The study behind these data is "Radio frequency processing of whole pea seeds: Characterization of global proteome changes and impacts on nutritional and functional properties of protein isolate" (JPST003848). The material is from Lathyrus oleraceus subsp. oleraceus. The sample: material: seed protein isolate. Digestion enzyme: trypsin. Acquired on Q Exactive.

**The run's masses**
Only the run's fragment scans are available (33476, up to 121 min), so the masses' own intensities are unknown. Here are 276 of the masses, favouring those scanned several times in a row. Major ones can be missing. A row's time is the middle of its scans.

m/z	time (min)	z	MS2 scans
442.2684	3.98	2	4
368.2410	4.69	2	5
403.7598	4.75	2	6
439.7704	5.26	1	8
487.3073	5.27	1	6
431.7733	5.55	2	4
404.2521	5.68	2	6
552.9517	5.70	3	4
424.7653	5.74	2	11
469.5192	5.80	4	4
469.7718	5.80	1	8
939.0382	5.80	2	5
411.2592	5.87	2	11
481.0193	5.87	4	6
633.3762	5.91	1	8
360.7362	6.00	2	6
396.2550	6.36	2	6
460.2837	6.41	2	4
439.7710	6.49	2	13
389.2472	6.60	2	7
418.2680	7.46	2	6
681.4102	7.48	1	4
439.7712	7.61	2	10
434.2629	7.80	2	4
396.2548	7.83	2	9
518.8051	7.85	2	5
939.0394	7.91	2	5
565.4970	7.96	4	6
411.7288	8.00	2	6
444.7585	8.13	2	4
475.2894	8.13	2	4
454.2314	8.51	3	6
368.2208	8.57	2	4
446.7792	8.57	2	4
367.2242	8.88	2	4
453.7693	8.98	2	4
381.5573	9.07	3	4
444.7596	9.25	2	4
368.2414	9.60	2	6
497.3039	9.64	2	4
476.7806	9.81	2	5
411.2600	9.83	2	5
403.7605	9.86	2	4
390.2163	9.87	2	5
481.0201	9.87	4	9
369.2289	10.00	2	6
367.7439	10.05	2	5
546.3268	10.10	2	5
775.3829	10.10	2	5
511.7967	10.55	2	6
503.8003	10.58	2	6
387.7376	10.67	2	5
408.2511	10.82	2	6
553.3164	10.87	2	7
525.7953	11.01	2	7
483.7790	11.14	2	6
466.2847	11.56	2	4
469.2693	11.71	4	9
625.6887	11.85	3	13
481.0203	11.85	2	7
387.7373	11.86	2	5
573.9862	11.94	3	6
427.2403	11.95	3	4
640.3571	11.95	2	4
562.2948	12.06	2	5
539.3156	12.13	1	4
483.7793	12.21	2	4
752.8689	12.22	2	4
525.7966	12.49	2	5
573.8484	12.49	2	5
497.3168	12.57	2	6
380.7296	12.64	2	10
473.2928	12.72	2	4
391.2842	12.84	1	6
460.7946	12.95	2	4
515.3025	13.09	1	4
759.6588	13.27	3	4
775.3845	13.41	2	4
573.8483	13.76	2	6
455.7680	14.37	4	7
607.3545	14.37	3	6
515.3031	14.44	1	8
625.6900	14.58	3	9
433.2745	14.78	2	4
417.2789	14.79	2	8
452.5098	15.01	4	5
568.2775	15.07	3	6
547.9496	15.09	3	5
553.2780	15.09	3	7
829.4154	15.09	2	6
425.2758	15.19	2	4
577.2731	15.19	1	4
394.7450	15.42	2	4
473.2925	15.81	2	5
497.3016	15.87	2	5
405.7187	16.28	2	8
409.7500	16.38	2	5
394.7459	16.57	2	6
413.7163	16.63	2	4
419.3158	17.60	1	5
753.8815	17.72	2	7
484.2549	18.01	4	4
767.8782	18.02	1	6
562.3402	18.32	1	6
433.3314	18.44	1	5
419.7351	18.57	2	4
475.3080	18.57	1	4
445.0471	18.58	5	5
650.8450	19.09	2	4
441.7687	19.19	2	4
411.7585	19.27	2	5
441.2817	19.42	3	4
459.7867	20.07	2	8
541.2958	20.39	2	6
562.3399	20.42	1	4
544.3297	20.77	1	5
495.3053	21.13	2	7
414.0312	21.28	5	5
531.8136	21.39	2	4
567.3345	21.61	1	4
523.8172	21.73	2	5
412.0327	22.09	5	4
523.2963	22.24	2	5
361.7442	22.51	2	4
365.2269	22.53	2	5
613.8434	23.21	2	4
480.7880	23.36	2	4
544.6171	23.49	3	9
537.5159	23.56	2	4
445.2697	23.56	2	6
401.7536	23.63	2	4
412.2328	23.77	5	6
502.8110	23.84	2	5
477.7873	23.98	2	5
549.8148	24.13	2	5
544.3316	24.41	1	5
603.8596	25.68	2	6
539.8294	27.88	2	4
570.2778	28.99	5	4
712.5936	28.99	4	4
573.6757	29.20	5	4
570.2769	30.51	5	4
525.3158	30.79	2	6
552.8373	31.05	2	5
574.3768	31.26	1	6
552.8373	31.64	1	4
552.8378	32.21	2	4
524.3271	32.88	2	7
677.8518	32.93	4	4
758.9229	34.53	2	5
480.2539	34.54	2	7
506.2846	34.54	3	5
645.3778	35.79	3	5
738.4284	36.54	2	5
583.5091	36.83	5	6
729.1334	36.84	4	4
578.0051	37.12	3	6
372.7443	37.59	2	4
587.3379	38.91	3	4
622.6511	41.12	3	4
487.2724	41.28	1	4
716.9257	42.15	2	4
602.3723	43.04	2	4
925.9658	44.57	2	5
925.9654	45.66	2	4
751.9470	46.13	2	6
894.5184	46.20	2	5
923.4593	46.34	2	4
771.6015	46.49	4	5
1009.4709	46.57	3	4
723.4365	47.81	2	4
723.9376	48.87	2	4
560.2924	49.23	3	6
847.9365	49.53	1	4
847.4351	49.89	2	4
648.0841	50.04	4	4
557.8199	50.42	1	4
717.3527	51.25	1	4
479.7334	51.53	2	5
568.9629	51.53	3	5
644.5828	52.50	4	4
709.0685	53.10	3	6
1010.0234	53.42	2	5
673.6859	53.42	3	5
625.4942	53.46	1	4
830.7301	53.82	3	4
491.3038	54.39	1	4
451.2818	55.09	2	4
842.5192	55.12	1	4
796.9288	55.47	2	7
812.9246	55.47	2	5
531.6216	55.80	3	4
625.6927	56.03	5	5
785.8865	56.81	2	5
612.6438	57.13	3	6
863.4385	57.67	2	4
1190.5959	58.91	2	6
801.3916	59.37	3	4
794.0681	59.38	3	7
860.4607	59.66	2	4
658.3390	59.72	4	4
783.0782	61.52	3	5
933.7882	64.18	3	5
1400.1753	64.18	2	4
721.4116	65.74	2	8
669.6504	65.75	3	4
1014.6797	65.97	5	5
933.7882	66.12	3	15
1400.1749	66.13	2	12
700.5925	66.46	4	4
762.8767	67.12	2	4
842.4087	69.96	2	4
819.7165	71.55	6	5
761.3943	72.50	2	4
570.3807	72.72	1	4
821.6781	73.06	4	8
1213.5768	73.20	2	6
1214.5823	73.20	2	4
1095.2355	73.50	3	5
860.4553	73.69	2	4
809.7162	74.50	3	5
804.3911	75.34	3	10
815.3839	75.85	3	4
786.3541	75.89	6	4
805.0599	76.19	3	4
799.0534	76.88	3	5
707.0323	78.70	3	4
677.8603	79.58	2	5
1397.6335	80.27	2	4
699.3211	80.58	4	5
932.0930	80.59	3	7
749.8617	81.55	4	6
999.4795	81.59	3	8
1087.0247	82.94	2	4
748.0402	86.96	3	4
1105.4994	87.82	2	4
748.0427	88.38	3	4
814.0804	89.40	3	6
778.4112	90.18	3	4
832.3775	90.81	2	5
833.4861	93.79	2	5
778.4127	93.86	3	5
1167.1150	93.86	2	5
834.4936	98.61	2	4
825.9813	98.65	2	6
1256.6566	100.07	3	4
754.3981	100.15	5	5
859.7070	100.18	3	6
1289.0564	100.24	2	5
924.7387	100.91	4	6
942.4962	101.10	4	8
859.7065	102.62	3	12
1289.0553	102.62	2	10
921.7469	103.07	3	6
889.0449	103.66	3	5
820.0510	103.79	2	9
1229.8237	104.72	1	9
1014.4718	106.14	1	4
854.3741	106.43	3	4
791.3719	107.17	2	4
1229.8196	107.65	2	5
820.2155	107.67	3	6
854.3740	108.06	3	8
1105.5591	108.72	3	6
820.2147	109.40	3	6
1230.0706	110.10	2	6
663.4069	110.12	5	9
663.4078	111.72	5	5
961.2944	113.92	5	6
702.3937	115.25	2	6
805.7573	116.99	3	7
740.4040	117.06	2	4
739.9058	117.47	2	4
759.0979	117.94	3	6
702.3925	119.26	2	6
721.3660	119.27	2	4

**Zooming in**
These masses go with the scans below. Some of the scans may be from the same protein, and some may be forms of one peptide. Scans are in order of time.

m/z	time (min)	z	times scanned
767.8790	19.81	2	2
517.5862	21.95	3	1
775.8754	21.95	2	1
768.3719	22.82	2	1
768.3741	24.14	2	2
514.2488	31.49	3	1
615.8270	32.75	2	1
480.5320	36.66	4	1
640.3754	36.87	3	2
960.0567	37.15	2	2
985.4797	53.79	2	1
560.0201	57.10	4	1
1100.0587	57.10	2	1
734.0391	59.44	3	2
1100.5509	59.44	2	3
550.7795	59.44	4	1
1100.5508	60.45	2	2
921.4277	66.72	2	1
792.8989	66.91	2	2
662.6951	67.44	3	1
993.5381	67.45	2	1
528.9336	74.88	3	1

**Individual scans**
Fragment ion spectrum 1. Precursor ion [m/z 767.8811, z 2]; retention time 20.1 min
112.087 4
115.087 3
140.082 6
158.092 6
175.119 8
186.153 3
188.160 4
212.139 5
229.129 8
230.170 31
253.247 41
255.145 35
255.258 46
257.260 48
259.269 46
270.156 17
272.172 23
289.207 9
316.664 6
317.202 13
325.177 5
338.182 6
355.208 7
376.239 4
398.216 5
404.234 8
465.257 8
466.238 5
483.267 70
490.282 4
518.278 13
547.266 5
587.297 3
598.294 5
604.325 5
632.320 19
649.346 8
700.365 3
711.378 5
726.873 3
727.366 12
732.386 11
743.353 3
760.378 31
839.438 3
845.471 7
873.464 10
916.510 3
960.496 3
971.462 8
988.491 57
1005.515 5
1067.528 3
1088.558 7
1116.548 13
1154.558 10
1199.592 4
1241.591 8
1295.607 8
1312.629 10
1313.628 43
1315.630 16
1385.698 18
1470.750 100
Likeliest peptide: [+229.1629]-SSNNQLDQM[+15.9949]PR (0.99)
Ions assigned:
* 175.119 = y1 +R
* 272.172 = y2 +P
* 547.266 = y4 +QM[+15.9949]
* 317.202 = b1 +[+229.1629]-S
* 404.234 = b2 +S
* 518.278 = b3 +N
* 632.320 = b4 +N
* 760.378 = b5 +Q
* 873.464 = b6 +L
* 988.491 = b7 +D
* 1116.548 = b8 +Q
* 158.092 = y1-NH3
* 255.145 = y2-NH3
* 355.208 = y3-CH4SO
* 483.267 = y4-CH4SO
* 598.294 = y5-CH4SO
* 711.378 = y6-CH4SO
* 839.438 = y7-CH4SO
* 1067.528 = y9-CH4SO
* 1154.558 = y10-CH4SO
* 743.353 = b5-NH3
* 971.462 = b7-NH3
* 1199.592 = b9-CH4SO
* 289.207 = a1
* 376.239 = a2
* 490.282 = a3
* 604.325 = a4
* 732.386 = a5
* 845.471 = a6
* 960.496 = a7
* 1088.558 = a8
* 112.087 = R-NH3 immonium
* 230.170 = whole tag

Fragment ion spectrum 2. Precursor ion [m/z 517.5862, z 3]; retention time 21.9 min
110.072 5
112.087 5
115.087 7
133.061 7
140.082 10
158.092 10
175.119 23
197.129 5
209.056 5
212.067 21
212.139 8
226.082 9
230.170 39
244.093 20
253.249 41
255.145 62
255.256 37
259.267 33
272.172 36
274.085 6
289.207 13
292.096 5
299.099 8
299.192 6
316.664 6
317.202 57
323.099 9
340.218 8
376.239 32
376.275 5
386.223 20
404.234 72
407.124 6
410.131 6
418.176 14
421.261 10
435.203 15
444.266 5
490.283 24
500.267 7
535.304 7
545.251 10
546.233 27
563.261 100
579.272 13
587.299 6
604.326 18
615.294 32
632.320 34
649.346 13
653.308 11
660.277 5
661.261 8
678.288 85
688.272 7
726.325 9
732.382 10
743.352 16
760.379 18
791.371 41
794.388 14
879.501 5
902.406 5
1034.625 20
Relative to scan 1, the neutral mass is about 15.99 Da heavier. Shared peaks include scan 1's b1, b2, b4, b5, y1 and y2. Shifted by that mass: scan 1's y4 to 563.261.
Likeliest peptide: [+229.1629]-SSNNQLDQM[+31.9898]PR (0.90)
Ions assigned:
* 175.119 = y1 +R
* 272.172 = y2 +P
* 435.203 = y3 +M[+31.9898]
* 563.261 = y4 +Q
* 678.288 = y5 +D
* 791.371 = y6 +L
* 317.202 = b1 +[+229.1629]-S
* 404.234 = b2 +S
* 632.320 = b4 +NN
* 760.379 = b5 +Q
* 158.092 = y1-NH3
* 255.145 = y2-NH3
* 418.176 = y3-NH3
* 545.251 = y4-H2O
* 546.233 = y4-NH3
* 660.277 = y5-H2O
* 661.261 = y5-NH3
* 902.406 = y7-NH3
* 386.223 = b2-H2O
* 500.267 = b3-H2O
* 615.294 = b4-NH3
* 743.352 = b5-NH3
* 289.207 = a1
* 376.239 = a2
* 490.283 = a3
* 604.326 = a4
* 732.382 = a5
* 244.093 = internal-DQ
* 292.096 = internal-QM[+31.9898]
* 407.124 = internal-DQM[+31.9898]
* 112.087 = R-NH3 immonium
* 230.170 = whole tag

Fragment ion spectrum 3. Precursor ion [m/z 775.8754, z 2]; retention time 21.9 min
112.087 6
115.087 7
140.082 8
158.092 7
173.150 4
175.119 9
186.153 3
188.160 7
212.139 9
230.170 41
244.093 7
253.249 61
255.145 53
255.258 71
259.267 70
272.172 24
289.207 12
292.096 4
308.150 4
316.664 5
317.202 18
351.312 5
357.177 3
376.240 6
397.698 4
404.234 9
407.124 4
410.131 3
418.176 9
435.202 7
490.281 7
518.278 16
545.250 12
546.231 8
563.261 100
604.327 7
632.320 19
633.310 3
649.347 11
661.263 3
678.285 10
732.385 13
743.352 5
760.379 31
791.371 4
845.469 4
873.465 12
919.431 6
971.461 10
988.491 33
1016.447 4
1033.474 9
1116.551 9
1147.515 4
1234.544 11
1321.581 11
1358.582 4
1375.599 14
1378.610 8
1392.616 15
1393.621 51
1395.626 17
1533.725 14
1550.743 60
The same neutral mass as scan 2, at another charge and at about the same time. The peaks in common include that scan's b4, b5, y1, y2, y3, y4, y5 and y6.
Likeliest peptide: [+229.1629]-SSNNQLDQM[+31.9898]PR (0.90)
Ions assigned:
* 175.119 = y1 +R
* 272.172 = y2 +P
* 435.202 = y3 +M[+31.9898]
* 563.261 = y4 +Q
* 678.285 = y5 +D
* 791.371 = y6 +L
* 919.431 = y7 +Q
* 1033.474 = y8 +N
* 1147.515 = y9 +N
* 1234.544 = y10 +S
* 317.202 = b1 +[+229.1629]-S
* 404.234 = b2 +S
* 518.278 = b3 +N
* 632.320 = b4 +N
* 760.379 = b5 +Q
* 873.465 = b6 +L
* 988.491 = b7 +D
* 1116.551 = b8 +Q
* 158.092 = y1-NH3
* 255.145 = y2-NH3
* 418.176 = y3-NH3
* 545.250 = y4-H2O
* 546.231 = y4-NH3
* 661.263 = y5-NH3
* 1016.447 = y8-NH3
* 743.352 = b5-NH3
* 971.461 = b7-NH3
* 289.207 = a1
* 376.240 = a2
* 490.281 = a3
* 604.327 = a4
* 732.385 = a5
* 845.469 = a6
* 1550.743 = precursor
* 244.093 = internal-DQ
* 292.096 = internal-QM[+31.9898]
* 357.177 = internal-QLD
* 407.124 = internal-DQM[+31.9898]
* 112.087 = R-NH3 immonium
* 230.170 = whole tag

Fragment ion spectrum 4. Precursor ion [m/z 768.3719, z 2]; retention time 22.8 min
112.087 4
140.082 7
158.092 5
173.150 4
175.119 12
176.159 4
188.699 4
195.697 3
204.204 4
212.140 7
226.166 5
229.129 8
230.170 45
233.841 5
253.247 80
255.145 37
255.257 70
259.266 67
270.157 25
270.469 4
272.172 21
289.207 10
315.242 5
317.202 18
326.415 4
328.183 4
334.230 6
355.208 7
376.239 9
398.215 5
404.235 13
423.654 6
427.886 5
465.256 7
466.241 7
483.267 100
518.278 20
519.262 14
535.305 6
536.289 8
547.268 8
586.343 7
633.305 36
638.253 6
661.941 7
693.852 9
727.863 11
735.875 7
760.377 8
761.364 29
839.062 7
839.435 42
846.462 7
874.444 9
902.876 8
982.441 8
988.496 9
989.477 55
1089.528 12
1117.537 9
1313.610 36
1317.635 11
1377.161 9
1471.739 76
Compared with scan 1, this peptide measures about 0.98 Da heavier. Shared peaks include that scan's b1, b2, b3, y1, y2 and y4. Shifted by that mass: scan 1's b4 to 633.305, b5 to 761.364, b6 to 874.444, b7 to 989.477, b8 to 1117.537.
Likeliest peptide: [+229.1629]-SSNN[+0.9840]QLDQM[+15.9949]PR (0.70); else [+229.1629]-SSN[+0.9840]NQLDQM[+15.9949]PR (0.30)
Ions assigned for the leading candidate:
* 175.119 = y1 +R
* 272.172 = y2 +P
* 547.268 = y4 +QM[+15.9949]
* 317.202 = b1 +[+229.1629]-S
* 404.235 = b2 +S
* 518.278 = b3 +N
* 633.305 = b4 +N[+0.9840]
* 761.364 = b5 +Q
* 874.444 = b6 +L
* 989.477 = b7 +D
* 1117.537 = b8 +Q
* 158.092 = y1-NH3
* 255.145 = y2-NH3
* 355.208 = y3-CH4SO
* 483.267 = y4-CH4SO
* 839.435 = y7-CH4SO
* 289.207 = a1
* 376.239 = a2
* 112.087 = R-NH3 immonium
* 230.170 = whole tag

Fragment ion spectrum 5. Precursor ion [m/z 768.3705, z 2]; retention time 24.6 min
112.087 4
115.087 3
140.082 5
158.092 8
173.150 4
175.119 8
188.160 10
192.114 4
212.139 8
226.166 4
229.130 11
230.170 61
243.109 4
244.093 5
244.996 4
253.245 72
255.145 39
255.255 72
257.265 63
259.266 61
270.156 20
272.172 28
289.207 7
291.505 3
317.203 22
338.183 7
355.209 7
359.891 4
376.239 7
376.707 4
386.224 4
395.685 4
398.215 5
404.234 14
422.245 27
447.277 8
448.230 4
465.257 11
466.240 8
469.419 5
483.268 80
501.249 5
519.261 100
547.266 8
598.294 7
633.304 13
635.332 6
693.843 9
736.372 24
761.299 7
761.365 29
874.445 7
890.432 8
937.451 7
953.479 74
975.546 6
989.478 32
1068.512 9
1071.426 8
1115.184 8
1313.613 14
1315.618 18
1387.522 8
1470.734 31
Relative to scan 1, this peptide measures about 0.98 Da heavier. Recurring here: scan 1's b1, b2, y1, y2 and y4. Shifted by that mass: scan 1's b3 to 519.261, b4 to 633.304, b5 to 761.365, b6 to 874.445, b7 to 989.478.
Likeliest peptide: [+229.1629]-SSN[+0.9840]NQLDQM[+15.9949]PR (0.99)
Ions assigned:
* 175.119 = y1 +R
* 272.172 = y2 +P
* 547.266 = y4 +QM[+15.9949]
* 317.203 = b1 +[+229.1629]-S
* 404.234 = b2 +S
* 519.261 = b3 +N[+0.9840]
* 633.304 = b4 +N
* 761.365 = b5 +Q
* 874.445 = b6 +L
* 989.478 = b7 +D
* 158.092 = y1-NH3
* 255.145 = y2-NH3
* 355.209 = y3-CH4SO
* 483.268 = y4-CH4SO
* 598.294 = y5-CH4SO
* 953.479 = y8-CH4SO
* 1068.512 = y9-CH4SO
* 386.224 = b2-H2O
* 501.249 = b3-H2O
* 289.207 = a1
* 376.239 = a2
* 736.372 = precursor-CH4SO²⁺
* 112.087 = R-NH3 immonium
* 230.170 = whole tag

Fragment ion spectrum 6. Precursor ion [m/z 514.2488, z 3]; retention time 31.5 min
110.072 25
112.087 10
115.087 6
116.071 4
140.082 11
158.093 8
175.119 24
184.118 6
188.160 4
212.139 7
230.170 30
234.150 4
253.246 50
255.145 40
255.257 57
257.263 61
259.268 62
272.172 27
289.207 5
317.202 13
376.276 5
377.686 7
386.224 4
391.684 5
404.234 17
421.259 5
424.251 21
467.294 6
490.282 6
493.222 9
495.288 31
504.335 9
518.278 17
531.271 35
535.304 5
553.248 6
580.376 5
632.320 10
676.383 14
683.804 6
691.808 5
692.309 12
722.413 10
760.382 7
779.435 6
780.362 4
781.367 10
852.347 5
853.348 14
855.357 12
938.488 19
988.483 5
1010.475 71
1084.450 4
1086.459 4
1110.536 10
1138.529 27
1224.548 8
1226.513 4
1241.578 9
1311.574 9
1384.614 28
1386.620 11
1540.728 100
Compared with scan 1, the neutral mass is about 5.98 Da heavier. The peaks in common include scan 1's b1, b2, b3, b4, b5, y1 and y2.
Likeliest peptide: [+229.1629]-SSNNQLDQMPR and a sodium ion in place of a proton (+21.982 Da), position not fixed by the fragments (0.90)
Ions assigned:
* 175.119 = y1 +R
* 272.172 = y2 +P
* 531.271 = y4 +QM
* 781.367 = y6 +LD[+21.9819]
* 1224.548 = y10
* 317.202 = b1 +[+229.1629]-S
* 404.234 = b2 +S
* 518.278 = b3 +N
* 632.320 = b4 +N
* 760.382 = b5 +Q
* 1010.475 = b7 +LD[+21.9819]
* 1138.529 = b8 +Q
* 158.093 = y1-NH3
* 255.145 = y2-NH3
* 386.224 = b2-H2O
* 289.207 = a1
* 490.282 = a3
* 1110.536 = a8
* 1540.728 = precursor
* 112.087 = R-NH3 immonium
* 230.170 = whole tag

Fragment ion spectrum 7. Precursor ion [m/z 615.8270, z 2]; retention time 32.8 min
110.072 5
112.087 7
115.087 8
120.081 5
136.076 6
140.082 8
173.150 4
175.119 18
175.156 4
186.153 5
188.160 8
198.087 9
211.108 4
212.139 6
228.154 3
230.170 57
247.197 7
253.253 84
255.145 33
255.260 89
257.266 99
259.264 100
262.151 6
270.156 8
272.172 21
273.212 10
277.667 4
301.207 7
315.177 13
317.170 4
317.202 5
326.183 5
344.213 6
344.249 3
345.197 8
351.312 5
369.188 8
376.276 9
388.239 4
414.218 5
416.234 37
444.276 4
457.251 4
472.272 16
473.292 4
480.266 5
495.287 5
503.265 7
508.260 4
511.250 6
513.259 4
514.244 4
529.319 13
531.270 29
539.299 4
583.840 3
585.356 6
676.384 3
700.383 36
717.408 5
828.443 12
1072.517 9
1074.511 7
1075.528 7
Compared with scan 6, the neutral mass is about 310.09 Da lighter. Shared peaks include that scan's y1, y2 and y4. Shifted by that mass: scan 6's b7 to 700.383 (b4 here), b8 to 828.443 (b5 here).
Likeliest peptide: [+229.1629]-NQLDQMPR (0.99)
Ions assigned:
* 175.119 = y1 +R
* 272.172 = y2 +P
* 531.270 = y4 +QM
* 344.213 = b1 +[+229.1629]-N
* 472.272 = b2 +Q
* 585.356 = b3 +L
* 700.383 = b4 +D
* 828.443 = b5 +Q
* 255.145 = y2-NH3
* 513.259 = y4-H2O
* 514.244 = y4-NH3
* 444.276 = a2
* 112.087 = R-NH3 immonium
* 230.170 = whole tag

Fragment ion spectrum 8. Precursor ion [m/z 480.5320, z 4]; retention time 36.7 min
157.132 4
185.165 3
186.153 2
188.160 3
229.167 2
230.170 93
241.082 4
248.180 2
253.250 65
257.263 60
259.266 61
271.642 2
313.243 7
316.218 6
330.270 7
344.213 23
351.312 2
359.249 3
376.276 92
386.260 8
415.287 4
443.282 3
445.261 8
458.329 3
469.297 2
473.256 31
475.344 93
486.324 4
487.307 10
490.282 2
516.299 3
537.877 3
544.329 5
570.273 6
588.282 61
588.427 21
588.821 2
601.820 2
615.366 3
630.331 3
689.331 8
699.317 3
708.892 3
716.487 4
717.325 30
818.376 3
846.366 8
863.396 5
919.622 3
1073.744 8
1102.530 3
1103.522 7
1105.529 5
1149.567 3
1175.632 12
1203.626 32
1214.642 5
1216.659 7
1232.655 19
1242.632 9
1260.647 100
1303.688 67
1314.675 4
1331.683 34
Likeliest peptide: [+229.1629]-NEDEEK[+229.1629]GAIVK[+229.1629] (0.99)
Ions assigned:
* 376.276 = y1 +K[+229.1629]
* 475.344 = y2 +V
* 588.427 = y3 +I
* 716.487 = y5 +GA
* 1073.744 = y6 +K[+229.1629]
* 344.213 = b1 +[+229.1629]-N
* 473.256 = b2 +E
* 588.282 = b3 +D
* 717.325 = b4 +E
* 846.366 = b5 +E
* 1203.626 = b6 +K[+229.1629]
* 1260.647 = b7 +G
* 1331.683 = b8 +A
* 359.249 = y1-NH3
* 570.273 = b3-H2O
* 699.317 = b4-H2O
* 1242.632 = b7-H2O
* 316.218 = a1
* 445.261 = a2
* 689.331 = a4
* 818.376 = a5
* 1175.632 = a6
* 1232.655 = a7
* 1303.688 = a8
* 415.287 = internal-K[+229.1629]G
* 469.297 = internal-EK[+229.1629]-H2O
* 486.324 = internal-K[+229.1629]GA
* 487.307 = internal-EK[+229.1629]
* 544.329 = internal-EK[+229.1629]G
* 615.366 = internal-EK[+229.1629]GA
* 230.170 = whole tag

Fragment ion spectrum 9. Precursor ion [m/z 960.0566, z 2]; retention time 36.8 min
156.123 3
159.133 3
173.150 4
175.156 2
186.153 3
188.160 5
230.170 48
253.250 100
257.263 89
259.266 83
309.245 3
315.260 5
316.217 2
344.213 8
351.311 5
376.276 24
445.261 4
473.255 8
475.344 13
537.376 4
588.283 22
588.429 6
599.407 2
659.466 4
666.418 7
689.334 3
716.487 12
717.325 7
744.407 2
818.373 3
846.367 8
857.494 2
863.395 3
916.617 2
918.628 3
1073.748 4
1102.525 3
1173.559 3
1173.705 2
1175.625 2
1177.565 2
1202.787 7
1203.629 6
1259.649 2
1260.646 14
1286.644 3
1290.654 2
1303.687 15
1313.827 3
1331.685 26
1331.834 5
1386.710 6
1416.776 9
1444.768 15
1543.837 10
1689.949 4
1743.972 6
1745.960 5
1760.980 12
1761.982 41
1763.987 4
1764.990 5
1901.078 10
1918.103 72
Same neutral mass as scan 8, at another charge and at about the same time. The peaks in common include that scan's b6, b7, b8, y1, y2, y3, y5 and y6.
Likeliest peptide: [+229.1629]-NEDEEK[+229.1629]GAIVK[+229.1629] (0.99)
Ions assigned:
* 376.276 = y1 +K[+229.1629]
* 475.344 = y2 +V
* 588.429 = y3 +I
* 659.466 = y4 +A
* 716.487 = y5 +G
* 1073.748 = y6 +K[+229.1629]
* 537.376 = y6²⁺
* 1202.787 = y7 +E
* 1331.834 = y8 +E
* 666.418 = y8²⁺
* 344.213 = b1 +[+229.1629]-N
* 473.255 = b2 +E
* 588.283 = b3 +D
* 717.325 = b4 +E
* 846.367 = b5 +E
* 1203.629 = b6 +K[+229.1629]
* 1260.646 = b7 +G
* 1331.685 = b8 +A
* 1444.768 = b9 +I
* 1543.837 = b10 +V
* 1313.827 = y8-H2O
* 316.217 = a1
* 445.261 = a2
* 689.334 = a4
* 818.373 = a5
* 1175.625 = a6
* 1303.687 = a8
* 1416.776 = a9
* 599.407 = internal-K[+229.1629]GAI
* 230.170 = whole tag

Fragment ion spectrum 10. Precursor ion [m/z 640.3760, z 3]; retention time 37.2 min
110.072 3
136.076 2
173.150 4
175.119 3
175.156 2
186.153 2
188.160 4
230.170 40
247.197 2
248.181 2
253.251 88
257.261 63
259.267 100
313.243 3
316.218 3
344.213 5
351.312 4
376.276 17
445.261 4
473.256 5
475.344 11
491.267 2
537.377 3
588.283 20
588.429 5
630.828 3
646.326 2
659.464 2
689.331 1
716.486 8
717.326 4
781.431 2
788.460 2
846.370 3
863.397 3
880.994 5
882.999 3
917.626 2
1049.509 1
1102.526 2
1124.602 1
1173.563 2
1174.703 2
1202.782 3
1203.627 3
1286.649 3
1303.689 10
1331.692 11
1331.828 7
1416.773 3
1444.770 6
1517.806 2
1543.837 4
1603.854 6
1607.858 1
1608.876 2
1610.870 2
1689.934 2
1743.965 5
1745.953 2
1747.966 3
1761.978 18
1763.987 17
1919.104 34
Same neutral mass as scan 8, at another charge. The peaks in common include that scan's b4, b5, b6, b8, y1, y2, y3 and y5.
Likeliest peptide: [+229.1629]-NEDEEK[+229.1629]GAIVK[+229.1629] (0.99)
Ions assigned:
* 376.276 = y1 +K[+229.1629]
* 475.344 = y2 +V
* 588.429 = y3 +I
* 659.464 = y4 +A
* 716.486 = y5 +G
* 537.377 = y6²⁺ +K[+229.1629]
* 1202.782 = y7 +E
* 1331.828 = y8 +E
* 788.460 = y10²⁺ +ED
* 344.213 = b1 +[+229.1629]-N
* 473.256 = b2 +E
* 588.283 = b3 +D
* 717.326 = b4 +E
* 846.370 = b5 +E
* 1203.627 = b6 +K[+229.1629]
* 630.828 = b7²⁺ +G
* 1331.692 = b8 +A
* 1444.770 = b9 +I
* 1543.837 = b10 +V
* 316.218 = a1
* 445.261 = a2
* 689.331 = a4
* 1303.689 = a8
* 1416.773 = a9
* 1919.104 = precursor
* 230.170 = whole tag

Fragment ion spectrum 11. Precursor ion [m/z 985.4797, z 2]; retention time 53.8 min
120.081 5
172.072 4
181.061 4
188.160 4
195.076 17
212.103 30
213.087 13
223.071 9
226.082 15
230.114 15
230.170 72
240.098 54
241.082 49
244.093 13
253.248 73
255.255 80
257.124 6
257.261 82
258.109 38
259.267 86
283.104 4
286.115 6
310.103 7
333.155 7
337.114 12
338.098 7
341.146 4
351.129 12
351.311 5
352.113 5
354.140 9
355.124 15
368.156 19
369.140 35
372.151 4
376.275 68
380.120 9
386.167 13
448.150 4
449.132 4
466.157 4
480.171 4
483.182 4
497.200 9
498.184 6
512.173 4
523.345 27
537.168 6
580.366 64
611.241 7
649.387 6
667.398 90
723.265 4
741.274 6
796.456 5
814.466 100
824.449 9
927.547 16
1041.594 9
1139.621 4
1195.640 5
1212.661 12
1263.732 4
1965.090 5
Likeliest peptide: QEQENEGNNIFSGFK[+229.1629] (0.99)
Ions assigned:
* 376.275 = y1 +K[+229.1629]
* 523.345 = y2 +F
* 580.366 = y3 +G
* 667.398 = y4 +S
* 814.466 = y5 +F
* 927.547 = y6 +I
* 1041.594 = y7 +N
* 1212.661 = y9 +GN
* 258.109 = b2 +QE
* 386.167 = b3 +Q
* 649.387 = y4-H2O
* 796.456 = y5-H2O
* 1195.640 = y9-NH3
* 240.098 = b2-H2O
* 241.082 = b2-NH3
* 368.156 = b3-H2O
* 369.140 = b3-NH3
* 497.200 = b4-H2O
* 498.184 = b4-NH3
* 611.241 = b5-H2O
* 741.274 = b6-NH3
* 230.114 = a2
* 172.072 = internal-GN
* 226.082 = internal-EN-H2O
* 244.093 = internal-EN
* 286.115 = internal-GNN
* 354.140 = internal-QEN-H2O
* 372.151 = internal-QEN
* 120.081 = F immonium
* 230.170 = whole tag

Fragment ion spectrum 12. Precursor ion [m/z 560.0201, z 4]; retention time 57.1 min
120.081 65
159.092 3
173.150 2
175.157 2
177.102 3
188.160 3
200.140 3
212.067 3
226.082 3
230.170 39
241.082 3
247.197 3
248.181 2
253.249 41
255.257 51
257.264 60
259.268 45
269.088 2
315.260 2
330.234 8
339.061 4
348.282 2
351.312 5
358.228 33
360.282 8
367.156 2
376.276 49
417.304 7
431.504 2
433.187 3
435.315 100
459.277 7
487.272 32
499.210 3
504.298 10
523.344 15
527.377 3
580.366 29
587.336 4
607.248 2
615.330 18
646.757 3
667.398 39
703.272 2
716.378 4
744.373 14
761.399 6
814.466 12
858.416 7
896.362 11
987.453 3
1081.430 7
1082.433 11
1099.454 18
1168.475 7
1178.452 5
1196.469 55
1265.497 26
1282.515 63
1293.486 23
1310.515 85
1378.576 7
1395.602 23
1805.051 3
Against scan 11, this peptide measures about 267.11 Da heavier. The peaks in common include scan 11's y1, y2, y3, y4 and y5.
Likeliest peptide: [+229.1629]-QEQENEGNNIFSGFK[+229.1629] with a calcium ion in place of two protons (+37.947 Da) (unlocalised) (0.90)
Ions assigned:
* 376.276 = y1 +K[+229.1629]
* 523.344 = y2 +F
* 580.366 = y3 +G
* 667.398 = y4 +S
* 814.466 = y5 +F
* 358.228 = b1 +[+229.1629]-Q
* 487.272 = b2 +E
* 615.330 = b3 +Q
* 744.373 = b4 +E
* 858.416 = b5 +N
* 1082.433 = b7 +E[+37.9469]G
* 1196.469 = b8 +N
* 1310.515 = b9 +N
* 1178.452 = b8-H2O
* 1293.486 = b9-NH3
* 330.234 = a1
* 459.277 = a2
* 587.336 = a3
* 716.378 = a4
* 1168.475 = a8
* 1282.515 = a9
* 339.061 = internal-NE[+37.9469]G
* 120.081 = F immonium
* 230.170 = whole tag

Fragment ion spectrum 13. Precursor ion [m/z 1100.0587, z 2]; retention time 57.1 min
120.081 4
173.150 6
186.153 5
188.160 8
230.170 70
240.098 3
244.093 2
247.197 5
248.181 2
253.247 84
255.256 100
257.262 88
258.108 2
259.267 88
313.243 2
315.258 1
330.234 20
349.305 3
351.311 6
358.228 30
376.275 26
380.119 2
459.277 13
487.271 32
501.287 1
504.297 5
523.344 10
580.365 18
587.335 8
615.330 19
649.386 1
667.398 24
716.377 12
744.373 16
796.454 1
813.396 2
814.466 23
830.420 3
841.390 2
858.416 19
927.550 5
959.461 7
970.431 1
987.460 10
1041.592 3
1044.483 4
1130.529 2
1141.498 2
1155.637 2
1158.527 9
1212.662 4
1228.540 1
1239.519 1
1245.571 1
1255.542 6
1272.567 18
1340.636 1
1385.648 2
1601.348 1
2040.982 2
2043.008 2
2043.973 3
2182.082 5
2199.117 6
Compared with scan 11, this peptide measures about 229.16 Da heavier. The peaks in common include that scan's y1, y2, y3, y4, y5, y6, y7 and y9. Shifted by that mass: that scan's b2 to 487.271, b3 to 615.330.
Likeliest peptide: [+229.1629]-QEQENEGNNIFSGFK[+229.1629] (0.99)
Ions assigned:
* 376.275 = y1 +K[+229.1629]
* 523.344 = y2 +F
* 580.365 = y3 +G
* 667.398 = y4 +S
* 814.466 = y5 +F
* 927.550 = y6 +I
* 1041.592 = y7 +N
* 1155.637 = y8 +N
* 1212.662 = y9 +G
* 358.228 = b1 +[+229.1629]-Q
* 487.271 = b2 +E
* 615.330 = b3 +Q
* 744.373 = b4 +E
* 858.416 = b5 +N
* 987.460 = b6 +E
* 1044.483 = b7 +G
* 1158.527 = b8 +N
* 1272.567 = b9 +N
* 1385.648 = b10 +I
* 649.386 = y4-H2O
* 796.454 = y5-H2O
* 841.390 = b5-NH3
* 970.431 = b6-NH3
* 1141.498 = b8-NH3
* 1255.542 = b9-NH3
* 330.234 = a1
* 459.277 = a2
* 587.335 = a3
* 716.377 = a4
* 830.420 = a5
* 959.461 = a6
* 1130.529 = a8
* 2199.117 = precursor
* 120.081 = F immonium
* 230.170 = whole tag

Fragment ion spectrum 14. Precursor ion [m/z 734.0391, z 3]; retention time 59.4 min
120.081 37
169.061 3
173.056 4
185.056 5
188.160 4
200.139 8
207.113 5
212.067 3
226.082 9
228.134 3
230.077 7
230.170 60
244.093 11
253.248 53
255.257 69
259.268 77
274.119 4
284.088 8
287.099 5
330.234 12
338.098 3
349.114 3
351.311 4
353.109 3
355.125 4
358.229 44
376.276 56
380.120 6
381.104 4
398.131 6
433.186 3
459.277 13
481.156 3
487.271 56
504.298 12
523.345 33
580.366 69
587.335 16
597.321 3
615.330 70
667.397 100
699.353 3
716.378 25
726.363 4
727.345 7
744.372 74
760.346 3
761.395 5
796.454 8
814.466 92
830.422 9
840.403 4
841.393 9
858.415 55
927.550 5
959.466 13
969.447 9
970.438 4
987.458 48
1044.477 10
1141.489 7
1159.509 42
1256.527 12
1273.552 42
Compared with scan 13, the neutral mass is about 0.99 Da heavier. Shared peaks include scan 13's b6, b7, y1, y2, y3, y4, y5 and y6. Moved by the same mass: that scan's b8 to 1159.509, b9 to 1273.552.
Likeliest peptide: [+229.1629]-QEQENEGN[+0.9840]NIFSGFK[+229.1629] (0.95); else [+229.1629]-QEQENEGNN[+0.9840]IFSGFK[+229.1629] (0.05)
Ions assigned for the leading candidate:
* 376.276 = y1 +K[+229.1629]
* 523.345 = y2 +F
* 580.366 = y3 +G
* 667.397 = y4 +S
* 814.466 = y5 +F
* 927.550 = y6 +I
* 358.229 = b1 +[+229.1629]-Q
* 487.271 = b2 +E
* 615.330 = b3 +Q
* 744.372 = b4 +E
* 858.415 = b5 +N
* 987.458 = b6 +E
* 1044.477 = b7 +G
* 1159.509 = b8 +N[+0.9840]
* 1273.552 = b9 +N
* 796.454 = y5-H2O
* 597.321 = b3-H2O
* 726.363 = b4-H2O
* 727.345 = b4-NH3
* 840.403 = b5-H2O
* 841.393 = b5-NH3
* 969.447 = b6-H2O
* 970.438 = b6-NH3
* 1141.489 = b8-H2O
* 1256.527 = b9-NH3
* 330.234 = a1
* 459.277 = a2
* 587.335 = a3
* 716.378 = a4
* 830.422 = a5
* 959.466 = a6
* 173.056 = internal-GN[+0.9840]
* 200.139 = internal-NI-CO
* 226.082 = internal-EN-H2O
* 228.134 = internal-NI
* 230.077 = internal-N[+0.9840]N
* 244.093 = internal-EN
* 287.099 = internal-GN[+0.9840]N
* 120.081 = F immonium
* 230.170 = whole tag

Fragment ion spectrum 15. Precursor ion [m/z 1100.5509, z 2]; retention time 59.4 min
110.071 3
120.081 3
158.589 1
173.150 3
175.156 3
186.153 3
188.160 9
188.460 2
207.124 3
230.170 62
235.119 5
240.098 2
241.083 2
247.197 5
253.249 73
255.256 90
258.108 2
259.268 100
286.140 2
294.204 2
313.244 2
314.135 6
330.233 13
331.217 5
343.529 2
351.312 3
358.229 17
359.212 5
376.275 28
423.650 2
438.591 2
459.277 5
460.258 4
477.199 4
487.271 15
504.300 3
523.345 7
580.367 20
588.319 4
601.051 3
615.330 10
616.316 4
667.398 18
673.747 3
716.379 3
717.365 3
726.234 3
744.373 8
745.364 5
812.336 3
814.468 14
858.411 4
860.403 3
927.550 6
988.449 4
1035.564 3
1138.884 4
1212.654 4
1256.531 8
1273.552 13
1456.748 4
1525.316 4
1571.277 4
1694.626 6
Likeliest peptide: [+229.1629]-QEQEN[+0.9840]EGNNIFSGFK[+229.1629] (0.35); else [+229.1629]-QEQENEGNN[+0.9840]IFSGFK[+229.1629] (0.20)
Ions assigned for the leading candidate:
* 376.275 = y1 +K[+229.1629]
* 523.345 = y2 +F
* 580.367 = y3 +G
* 667.398 = y4 +S
* 814.468 = y5 +F
* 927.550 = y6 +I
* 1212.654 = y9 +GNN
* 358.229 = b1 +[+229.1629]-Q
* 487.271 = b2 +E
* 615.330 = b3 +Q
* 744.373 = b4 +E
* 988.449 = b6 +N[+0.9840]E
* 1273.552 = b9 +GNN
* 1256.531 = b9-NH3
* 330.233 = a1
* 459.277 = a2
* 716.379 = a4
* 120.081 = F immonium
* 230.170 = whole tag

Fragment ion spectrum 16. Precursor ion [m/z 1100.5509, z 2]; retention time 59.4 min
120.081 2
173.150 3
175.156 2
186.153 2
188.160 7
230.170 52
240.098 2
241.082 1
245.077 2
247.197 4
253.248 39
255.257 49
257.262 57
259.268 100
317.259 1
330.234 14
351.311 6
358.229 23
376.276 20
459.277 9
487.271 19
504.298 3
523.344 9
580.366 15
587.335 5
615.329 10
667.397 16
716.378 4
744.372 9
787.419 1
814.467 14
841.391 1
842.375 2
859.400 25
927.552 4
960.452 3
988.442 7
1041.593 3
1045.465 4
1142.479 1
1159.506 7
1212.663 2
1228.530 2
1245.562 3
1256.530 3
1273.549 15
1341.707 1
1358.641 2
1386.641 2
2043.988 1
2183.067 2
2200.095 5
Same neutral mass as scan 14, in a different charge state and at about the same time. A modification may sit on another residue here, which would move the fragments between the two sites. Recurring here: scan 14's b8, b9, y1, y2, y3, y4, y5 and y6.
Likeliest peptide: [+229.1629]-QEQEN[+0.9840]EGNNIFSGFK[+229.1629] (0.99)
Ions assigned:
* 376.276 = y1 +K[+229.1629]
* 523.344 = y2 +F
* 580.366 = y3 +G
* 667.397 = y4 +S
* 814.467 = y5 +F
* 927.552 = y6 +I
* 1041.593 = y7 +N
* 1212.663 = y9 +GN
* 1341.707 = y10 +E
* 358.229 = b1 +[+229.1629]-Q
* 487.271 = b2 +E
* 615.329 = b3 +Q
* 744.372 = b4 +E
* 859.400 = b5 +N[+0.9840]
* 988.442 = b6 +E
* 1045.465 = b7 +G
* 1159.506 = b8 +N
* 1273.549 = b9 +N
* 1386.641 = b10 +I
* 841.391 = b5-H2O
* 842.375 = b5-NH3
* 1142.479 = b8-NH3
* 1256.530 = b9-NH3
* 330.234 = a1
* 459.277 = a2
* 587.335 = a3
* 716.378 = a4
* 960.452 = a6
* 1245.562 = a9
* 1358.641 = a10
* 2200.095 = precursor
* 245.077 = internal-EN[+0.9840]
* 120.081 = F immonium
* 230.170 = whole tag

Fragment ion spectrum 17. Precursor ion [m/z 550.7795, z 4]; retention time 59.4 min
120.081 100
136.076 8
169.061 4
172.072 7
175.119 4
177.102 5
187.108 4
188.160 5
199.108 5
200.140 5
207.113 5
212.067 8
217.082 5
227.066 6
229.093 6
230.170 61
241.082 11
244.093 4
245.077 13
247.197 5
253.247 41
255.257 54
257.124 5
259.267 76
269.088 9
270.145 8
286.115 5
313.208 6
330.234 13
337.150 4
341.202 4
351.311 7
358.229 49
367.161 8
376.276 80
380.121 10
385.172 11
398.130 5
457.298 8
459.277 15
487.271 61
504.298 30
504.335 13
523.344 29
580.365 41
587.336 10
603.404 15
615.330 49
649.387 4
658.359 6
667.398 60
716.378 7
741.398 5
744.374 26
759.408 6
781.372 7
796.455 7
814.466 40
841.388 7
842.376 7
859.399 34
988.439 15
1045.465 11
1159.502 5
The same neutral mass as scan 16, in a different charge state and at about the same time. Recurring here: scan 16's b6, b7, b8, y1, y2, y3, y4 and y5.
Likeliest peptide: [+229.1629]-QEQEN[+0.9840]EGNNIFSGFK[+229.1629] (0.99)
Ions assigned:
* 376.276 = y1 +K[+229.1629]
* 523.344 = y2 +F
* 580.365 = y3 +G
* 667.398 = y4 +S
* 814.466 = y5 +F
* 358.229 = b1 +[+229.1629]-Q
* 487.271 = b2 +E
* 615.330 = b3 +Q
* 744.374 = b4 +E
* 859.399 = b5 +N[+0.9840]
* 988.439 = b6 +E
* 1045.465 = b7 +G
* 1159.502 = b8 +N
* 649.387 = y4-H2O
* 796.455 = y5-H2O
* 841.388 = b5-H2O
* 842.376 = b5-NH3
* 330.234 = a1
* 459.277 = a2
* 587.336 = a3
* 716.378 = a4
* 172.072 = internal-GN
* 217.082 = internal-EN[+0.9840]-CO
* 227.066 = internal-EN[+0.9840]-H2O
* 229.093 = internal-NN
* 245.077 = internal-EN[+0.9840]
* 286.115 = internal-GNN
* 120.081 = F immonium
* 230.170 = whole tag

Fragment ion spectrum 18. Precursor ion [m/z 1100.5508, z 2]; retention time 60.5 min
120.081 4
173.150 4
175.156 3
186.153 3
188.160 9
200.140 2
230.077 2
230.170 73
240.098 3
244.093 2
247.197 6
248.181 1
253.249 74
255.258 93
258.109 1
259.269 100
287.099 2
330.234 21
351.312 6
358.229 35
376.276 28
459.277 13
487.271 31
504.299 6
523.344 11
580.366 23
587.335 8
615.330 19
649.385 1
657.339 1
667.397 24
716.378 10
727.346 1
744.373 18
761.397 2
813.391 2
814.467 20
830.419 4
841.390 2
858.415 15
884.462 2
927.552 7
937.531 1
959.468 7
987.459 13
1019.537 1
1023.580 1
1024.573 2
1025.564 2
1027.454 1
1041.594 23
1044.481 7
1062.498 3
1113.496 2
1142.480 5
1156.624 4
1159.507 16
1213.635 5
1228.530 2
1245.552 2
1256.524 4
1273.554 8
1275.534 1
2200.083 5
Same precursor as scan 16. A modification may sit on another residue here, which would move the fragments between the two sites. The peaks in common include scan 16's b9, y1, y2, y3, y4, y5, y6 and y7.
Likeliest peptide: [+229.1629]-QEQENEGN[+0.9840]NIFSGFK[+229.1629] (0.99)
Ions assigned:
* 376.276 = y1 +K[+229.1629]
* 523.344 = y2 +F
* 580.366 = y3 +G
* 667.397 = y4 +S
* 814.467 = y5 +F
* 927.552 = y6 +I
* 1041.594 = y7 +N
* 1156.624 = y8 +N[+0.9840]
* 1213.635 = y9 +G
* 358.229 = b1 +[+229.1629]-Q
* 487.271 = b2 +E
* 615.330 = b3 +Q
* 744.373 = b4 +E
* 858.415 = b5 +N
* 987.459 = b6 +E
* 1044.481 = b7 +G
* 1159.507 = b8 +N[+0.9840]
* 1273.554 = b9 +N
* 649.385 = y4-H2O
* 1023.580 = y7-H2O
* 1024.573 = y7-NH3
* 727.346 = b4-NH3
* 841.390 = b5-NH3
* 1027.454 = b7-NH3
* 1142.480 = b8-NH3
* 1256.524 = b9-NH3
* 330.234 = a1
* 459.277 = a2
* 587.335 = a3
* 716.378 = a4
* 830.419 = a5
* 959.468 = a6
* 1245.552 = a9
* 2200.083 = precursor
* 230.077 = internal-N[+0.9840]N
* 240.098 = internal-EQ-H2O
* 244.093 = internal-EN
* 258.109 = internal-EQ
* 287.099 = internal-GN[+0.9840]N
* 120.081 = F immonium
* 230.170 = whole tag

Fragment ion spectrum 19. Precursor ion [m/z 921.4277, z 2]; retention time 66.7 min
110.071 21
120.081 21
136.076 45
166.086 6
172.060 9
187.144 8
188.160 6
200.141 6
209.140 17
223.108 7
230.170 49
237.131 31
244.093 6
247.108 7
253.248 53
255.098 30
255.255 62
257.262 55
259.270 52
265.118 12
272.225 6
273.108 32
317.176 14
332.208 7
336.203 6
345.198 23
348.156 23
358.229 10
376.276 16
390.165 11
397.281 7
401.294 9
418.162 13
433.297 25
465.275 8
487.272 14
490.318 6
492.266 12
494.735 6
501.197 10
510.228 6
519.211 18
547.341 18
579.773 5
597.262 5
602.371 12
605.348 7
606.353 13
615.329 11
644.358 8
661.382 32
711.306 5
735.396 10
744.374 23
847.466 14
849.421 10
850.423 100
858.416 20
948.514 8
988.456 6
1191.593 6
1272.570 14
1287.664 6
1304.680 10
Against scan 13, the neutral mass is about 357.26 Da lighter. Recurring here: scan 13's b1, b2, b3, b4, b5 and b9. Shifted by that mass: scan 13's y2 to 166.086 (y1 here), y3 to 223.108 (y2 here).
Likeliest peptide: [+229.1629]-QEQENEGNNIFSGF (0.85)
Ions assigned:
* 166.086 = y1 +F
* 223.108 = y2 +G
* 358.229 = b1 +[+229.1629]-Q
* 487.272 = b2 +E
* 615.329 = b3 +Q
* 744.374 = b4 +E
* 858.416 = b5 +N
* 1272.570 = b9
* 120.081 = F immonium
* 230.170 = whole tag

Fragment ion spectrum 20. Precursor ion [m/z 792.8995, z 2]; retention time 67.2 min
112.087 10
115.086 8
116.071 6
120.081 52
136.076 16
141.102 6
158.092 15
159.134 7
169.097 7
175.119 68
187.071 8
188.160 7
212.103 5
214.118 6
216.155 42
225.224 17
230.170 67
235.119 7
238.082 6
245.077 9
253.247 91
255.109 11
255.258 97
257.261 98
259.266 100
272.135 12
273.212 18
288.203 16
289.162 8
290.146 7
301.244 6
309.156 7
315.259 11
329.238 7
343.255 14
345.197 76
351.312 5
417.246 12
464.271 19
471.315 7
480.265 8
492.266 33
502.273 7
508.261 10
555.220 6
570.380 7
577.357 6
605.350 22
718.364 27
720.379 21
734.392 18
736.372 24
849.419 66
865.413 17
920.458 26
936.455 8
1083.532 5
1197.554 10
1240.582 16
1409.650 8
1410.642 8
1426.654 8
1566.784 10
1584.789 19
Likeliest peptide: [+229.1629]-DYLDEAFNVNR (0.45); else [+229.1629]-DYLEDAFNVNR (0.30)
Ions assigned for the leading candidate:
* 175.119 = y1 +R
* 289.162 = y2 +N
* 502.273 = y4 +NV
* 720.379 = y6 +AF
* 849.419 = y7 +E
* 345.197 = b1 +[+229.1629]-D
* 508.261 = b2 +Y
* 736.372 = b4 +LD
* 865.413 = b5 +E
* 936.455 = b6 +A
* 1197.554 = b8 +FN
* 158.092 = y1-NH3
* 272.135 = y2-NH3
* 718.364 = b4-H2O
* 480.265 = a2
* 1584.789 = precursor
* 112.087 = R-NH3 immonium
* 120.081 = F immonium
* 136.076 = Y immonium
* 230.170 = whole tag

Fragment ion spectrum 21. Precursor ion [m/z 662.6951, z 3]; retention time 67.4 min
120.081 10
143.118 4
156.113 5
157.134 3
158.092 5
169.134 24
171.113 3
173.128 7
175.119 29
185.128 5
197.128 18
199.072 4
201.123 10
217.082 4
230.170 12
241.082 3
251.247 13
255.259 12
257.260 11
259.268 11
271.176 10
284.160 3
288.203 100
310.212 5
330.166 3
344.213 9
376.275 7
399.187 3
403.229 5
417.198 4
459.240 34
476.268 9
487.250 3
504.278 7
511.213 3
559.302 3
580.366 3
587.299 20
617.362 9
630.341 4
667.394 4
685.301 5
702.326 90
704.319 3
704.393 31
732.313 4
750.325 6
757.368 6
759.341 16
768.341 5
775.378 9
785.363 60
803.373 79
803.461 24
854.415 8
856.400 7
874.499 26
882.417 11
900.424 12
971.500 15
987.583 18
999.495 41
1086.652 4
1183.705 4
Likeliest peptide: [+229.1629]-NDQDTPVIAVSLTDIR (0.99)
Ions assigned:
* 175.119 = y1 +R
* 288.203 = y2 +I
* 403.229 = y3 +D
* 504.278 = y4 +T
* 617.362 = y5 +L
* 704.393 = y6 +S
* 803.461 = y7 +V
* 874.499 = y8 +A
* 987.583 = y9 +I
* 1086.652 = y10 +V
* 1183.705 = y11 +P
* 344.213 = b1 +[+229.1629]-N
* 459.240 = b2 +D
* 587.299 = b3 +Q
* 702.326 = b4 +D
* 803.373 = b5 +T
* 900.424 = b6 +P
* 999.495 = b7 +V
* 158.092 = y1-NH3
* 271.176 = y2-NH3
* 487.250 = y4-NH3
* 685.301 = b4-NH3
* 785.363 = b5-H2O
* 882.417 = b6-H2O
* 559.302 = a3
* 775.378 = a5
* 971.500 = a7
* 143.118 = internal-AV-CO
* 157.134 = internal-IA-CO
* 169.134 = internal-PV-CO
* 171.113 = internal-AV
* 173.128 = internal-SL-CO
* 185.128 = internal-IA
* 197.128 = internal-PV
* 199.072 = internal-DT-H2O
* 201.123 = internal-SL
* 217.082 = internal-DT
* 310.212 = internal-PVI
* 330.166 = internal-LTD
* 417.198 = internal-SLTD
* 230.170 = whole tag

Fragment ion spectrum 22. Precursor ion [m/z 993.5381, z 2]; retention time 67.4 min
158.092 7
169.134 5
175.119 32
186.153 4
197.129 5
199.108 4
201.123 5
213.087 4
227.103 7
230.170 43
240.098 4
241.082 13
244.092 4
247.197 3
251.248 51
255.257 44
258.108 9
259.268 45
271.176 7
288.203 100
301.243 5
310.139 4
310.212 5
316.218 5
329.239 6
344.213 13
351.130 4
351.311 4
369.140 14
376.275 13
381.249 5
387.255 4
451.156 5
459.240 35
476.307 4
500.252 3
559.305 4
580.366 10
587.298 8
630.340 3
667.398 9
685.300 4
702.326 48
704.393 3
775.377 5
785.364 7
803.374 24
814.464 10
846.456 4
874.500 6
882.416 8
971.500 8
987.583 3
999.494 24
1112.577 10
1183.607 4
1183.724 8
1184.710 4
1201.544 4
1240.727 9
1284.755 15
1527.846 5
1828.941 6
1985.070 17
The same neutral mass as scan 21, at another charge and at about the same time. The peaks in common include that scan's b4, b5, b7, y1, y2, y6, y8 and y9.
Likeliest peptide: [+229.1629]-NDQDTPVIAVSLTDIR (0.99)
Ions assigned:
* 175.119 = y1 +R
* 288.203 = y2 +I
* 704.393 = y6
* 874.500 = y8 +AV
* 987.583 = y9 +I
* 1284.755 = y12 +TPV
* 1527.846 = y14 +QD
* 344.213 = b1 +[+229.1629]-N
* 459.240 = b2 +D
* 587.298 = b3 +Q
* 702.326 = b4 +D
* 803.374 = b5 +T
* 999.494 = b7 +PV
* 1112.577 = b8 +I
* 1183.607 = b9 +A
* 158.092 = y1-NH3
* 271.176 = y2-NH3
* 685.300 = b4-NH3
* 785.364 = b5-H2O
* 882.416 = b6-H2O
* 316.218 = a1
* 559.305 = a3
* 775.377 = a5
* 971.500 = a7
* 169.134 = internal-PV-CO
* 197.129 = internal-PV
* 199.108 = internal-TP
* 201.123 = internal-SL
* 244.092 = internal-DQ
* 310.212 = internal-PVI
* 381.249 = internal-PVIA
* 230.170 = whole tag

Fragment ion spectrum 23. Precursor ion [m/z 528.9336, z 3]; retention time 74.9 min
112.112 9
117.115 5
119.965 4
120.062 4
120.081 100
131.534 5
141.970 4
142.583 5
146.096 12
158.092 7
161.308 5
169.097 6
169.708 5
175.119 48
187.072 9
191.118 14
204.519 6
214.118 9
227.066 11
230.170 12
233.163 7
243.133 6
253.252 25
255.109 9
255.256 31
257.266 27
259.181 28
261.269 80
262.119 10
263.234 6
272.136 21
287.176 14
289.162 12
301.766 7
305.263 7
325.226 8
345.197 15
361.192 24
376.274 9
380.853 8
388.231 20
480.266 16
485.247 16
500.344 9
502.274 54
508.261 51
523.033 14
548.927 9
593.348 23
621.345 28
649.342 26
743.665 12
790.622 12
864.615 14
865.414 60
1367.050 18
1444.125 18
Likeliest peptide: [+229.1629]-DYLEDAFNVNR (0.99)
Ions assigned:
* 175.119 = y1 +R
* 289.162 = y2 +N
* 388.231 = y3 +V
* 502.274 = y4 +N
* 649.342 = y5 +F
* 345.197 = b1 +[+229.1629]-D
* 508.261 = b2 +Y
* 621.345 = b3 +L
* 865.414 = b5 +ED
* 158.092 = y1-NH3
* 272.136 = y2-NH3
* 485.247 = y4-NH3
* 480.266 = a2
* 593.348 = a3
* 187.072 = internal-DA
* 214.118 = internal-NV
* 243.133 = internal-LE
* 262.119 = internal-FN
* 120.081 = F immonium
* 230.170 = whole tag

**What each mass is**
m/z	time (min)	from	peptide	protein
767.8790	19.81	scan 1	[+229.1629]-SSNNQLDQM[+15.9949]PR	LEGA (or a close relative)
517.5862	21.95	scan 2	[+229.1629]-SSNNQLDQM[+31.9898]PR	LEGA (or a close relative)
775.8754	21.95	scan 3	[+229.1629]-SSNNQLDQM[+31.9898]PR	LEGA (or a close relative)
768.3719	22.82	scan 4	[+229.1629]-SSNN[+0.9840]QLDQM[+15.9949]PR (site uncertain)	LEGA (or a close relative)
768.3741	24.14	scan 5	[+229.1629]-SSN[+0.9840]NQLDQM[+15.9949]PR	LEGA (or a close relative)
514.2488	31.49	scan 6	[+229.1629]-SSNNQLDQMPR with a sodium ion in place of a proton (+21.982 Da) (unlocalised)	LEGA (or a close relative)
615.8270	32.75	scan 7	[+229.1629]-NQLDQMPR	LEGA (or a close relative)
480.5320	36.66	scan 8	[+229.1629]-NEDEEK[+229.1629]GAIVK[+229.1629]	LEGA (or a close relative)
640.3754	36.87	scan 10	[+229.1629]-NEDEEK[+229.1629]GAIVK[+229.1629]	LEGA (or a close relative)
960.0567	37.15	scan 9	[+229.1629]-NEDEEK[+229.1629]GAIVK[+229.1629]	LEGA (or a close relative)
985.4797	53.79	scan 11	QEQENEGNNIFSGFK[+229.1629]	LEGA (or a close relative)
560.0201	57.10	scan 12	[+229.1629]-QEQENEGNNIFSGFK[+229.1629] with a calcium ion in place of two protons (+37.947 Da); the site is not settled	LEGA (or a close relative)
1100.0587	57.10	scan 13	[+229.1629]-QEQENEGNNIFSGFK[+229.1629]	LEGA (or a close relative)
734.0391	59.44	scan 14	[+229.1629]-QEQENEGN[+0.9840]NIFSGFK[+229.1629] (site uncertain)	LEGA (or a close relative)
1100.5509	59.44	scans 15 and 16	[+229.1629]-QEQEN[+0.9840]EGNNIFSGFK[+229.1629]	LEGA (or a close relative)
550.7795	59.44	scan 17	[+229.1629]-QEQEN[+0.9840]EGNNIFSGFK[+229.1629]	LEGA (or a close relative)
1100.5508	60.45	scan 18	[+229.1629]-QEQENEGN[+0.9840]NIFSGFK[+229.1629]	LEGA (or a close relative)
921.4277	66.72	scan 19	[+229.1629]-QEQENEGNNIFSGF	LEGA (or a close relative)
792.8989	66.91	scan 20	[+229.1629]-DYLDEAFNVNR (only a guess)	-
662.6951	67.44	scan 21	[+229.1629]-NDQDTPVIAVSLTDIR	LEGA (or a close relative)
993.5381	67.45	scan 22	[+229.1629]-NDQDTPVIAVSLTDIR	LEGA (or a close relative)
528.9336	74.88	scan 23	[+229.1629]-DYLEDAFNVNR	LEGA

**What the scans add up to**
- Scans 1, 2, 3, 4, 5, 6, 7, 8, 9, 10, 11, 12, 13, 14, 16, 17, 18, 19, 21, 22 and 23: 7 peptides of Legumin A (LEGA, P02857). These scans cover residues 153-179, 202-216, 218-228 and 238-248 of its 517 residues. 6 of the peptides could also come from a close relative. Scan 15 may belong here too.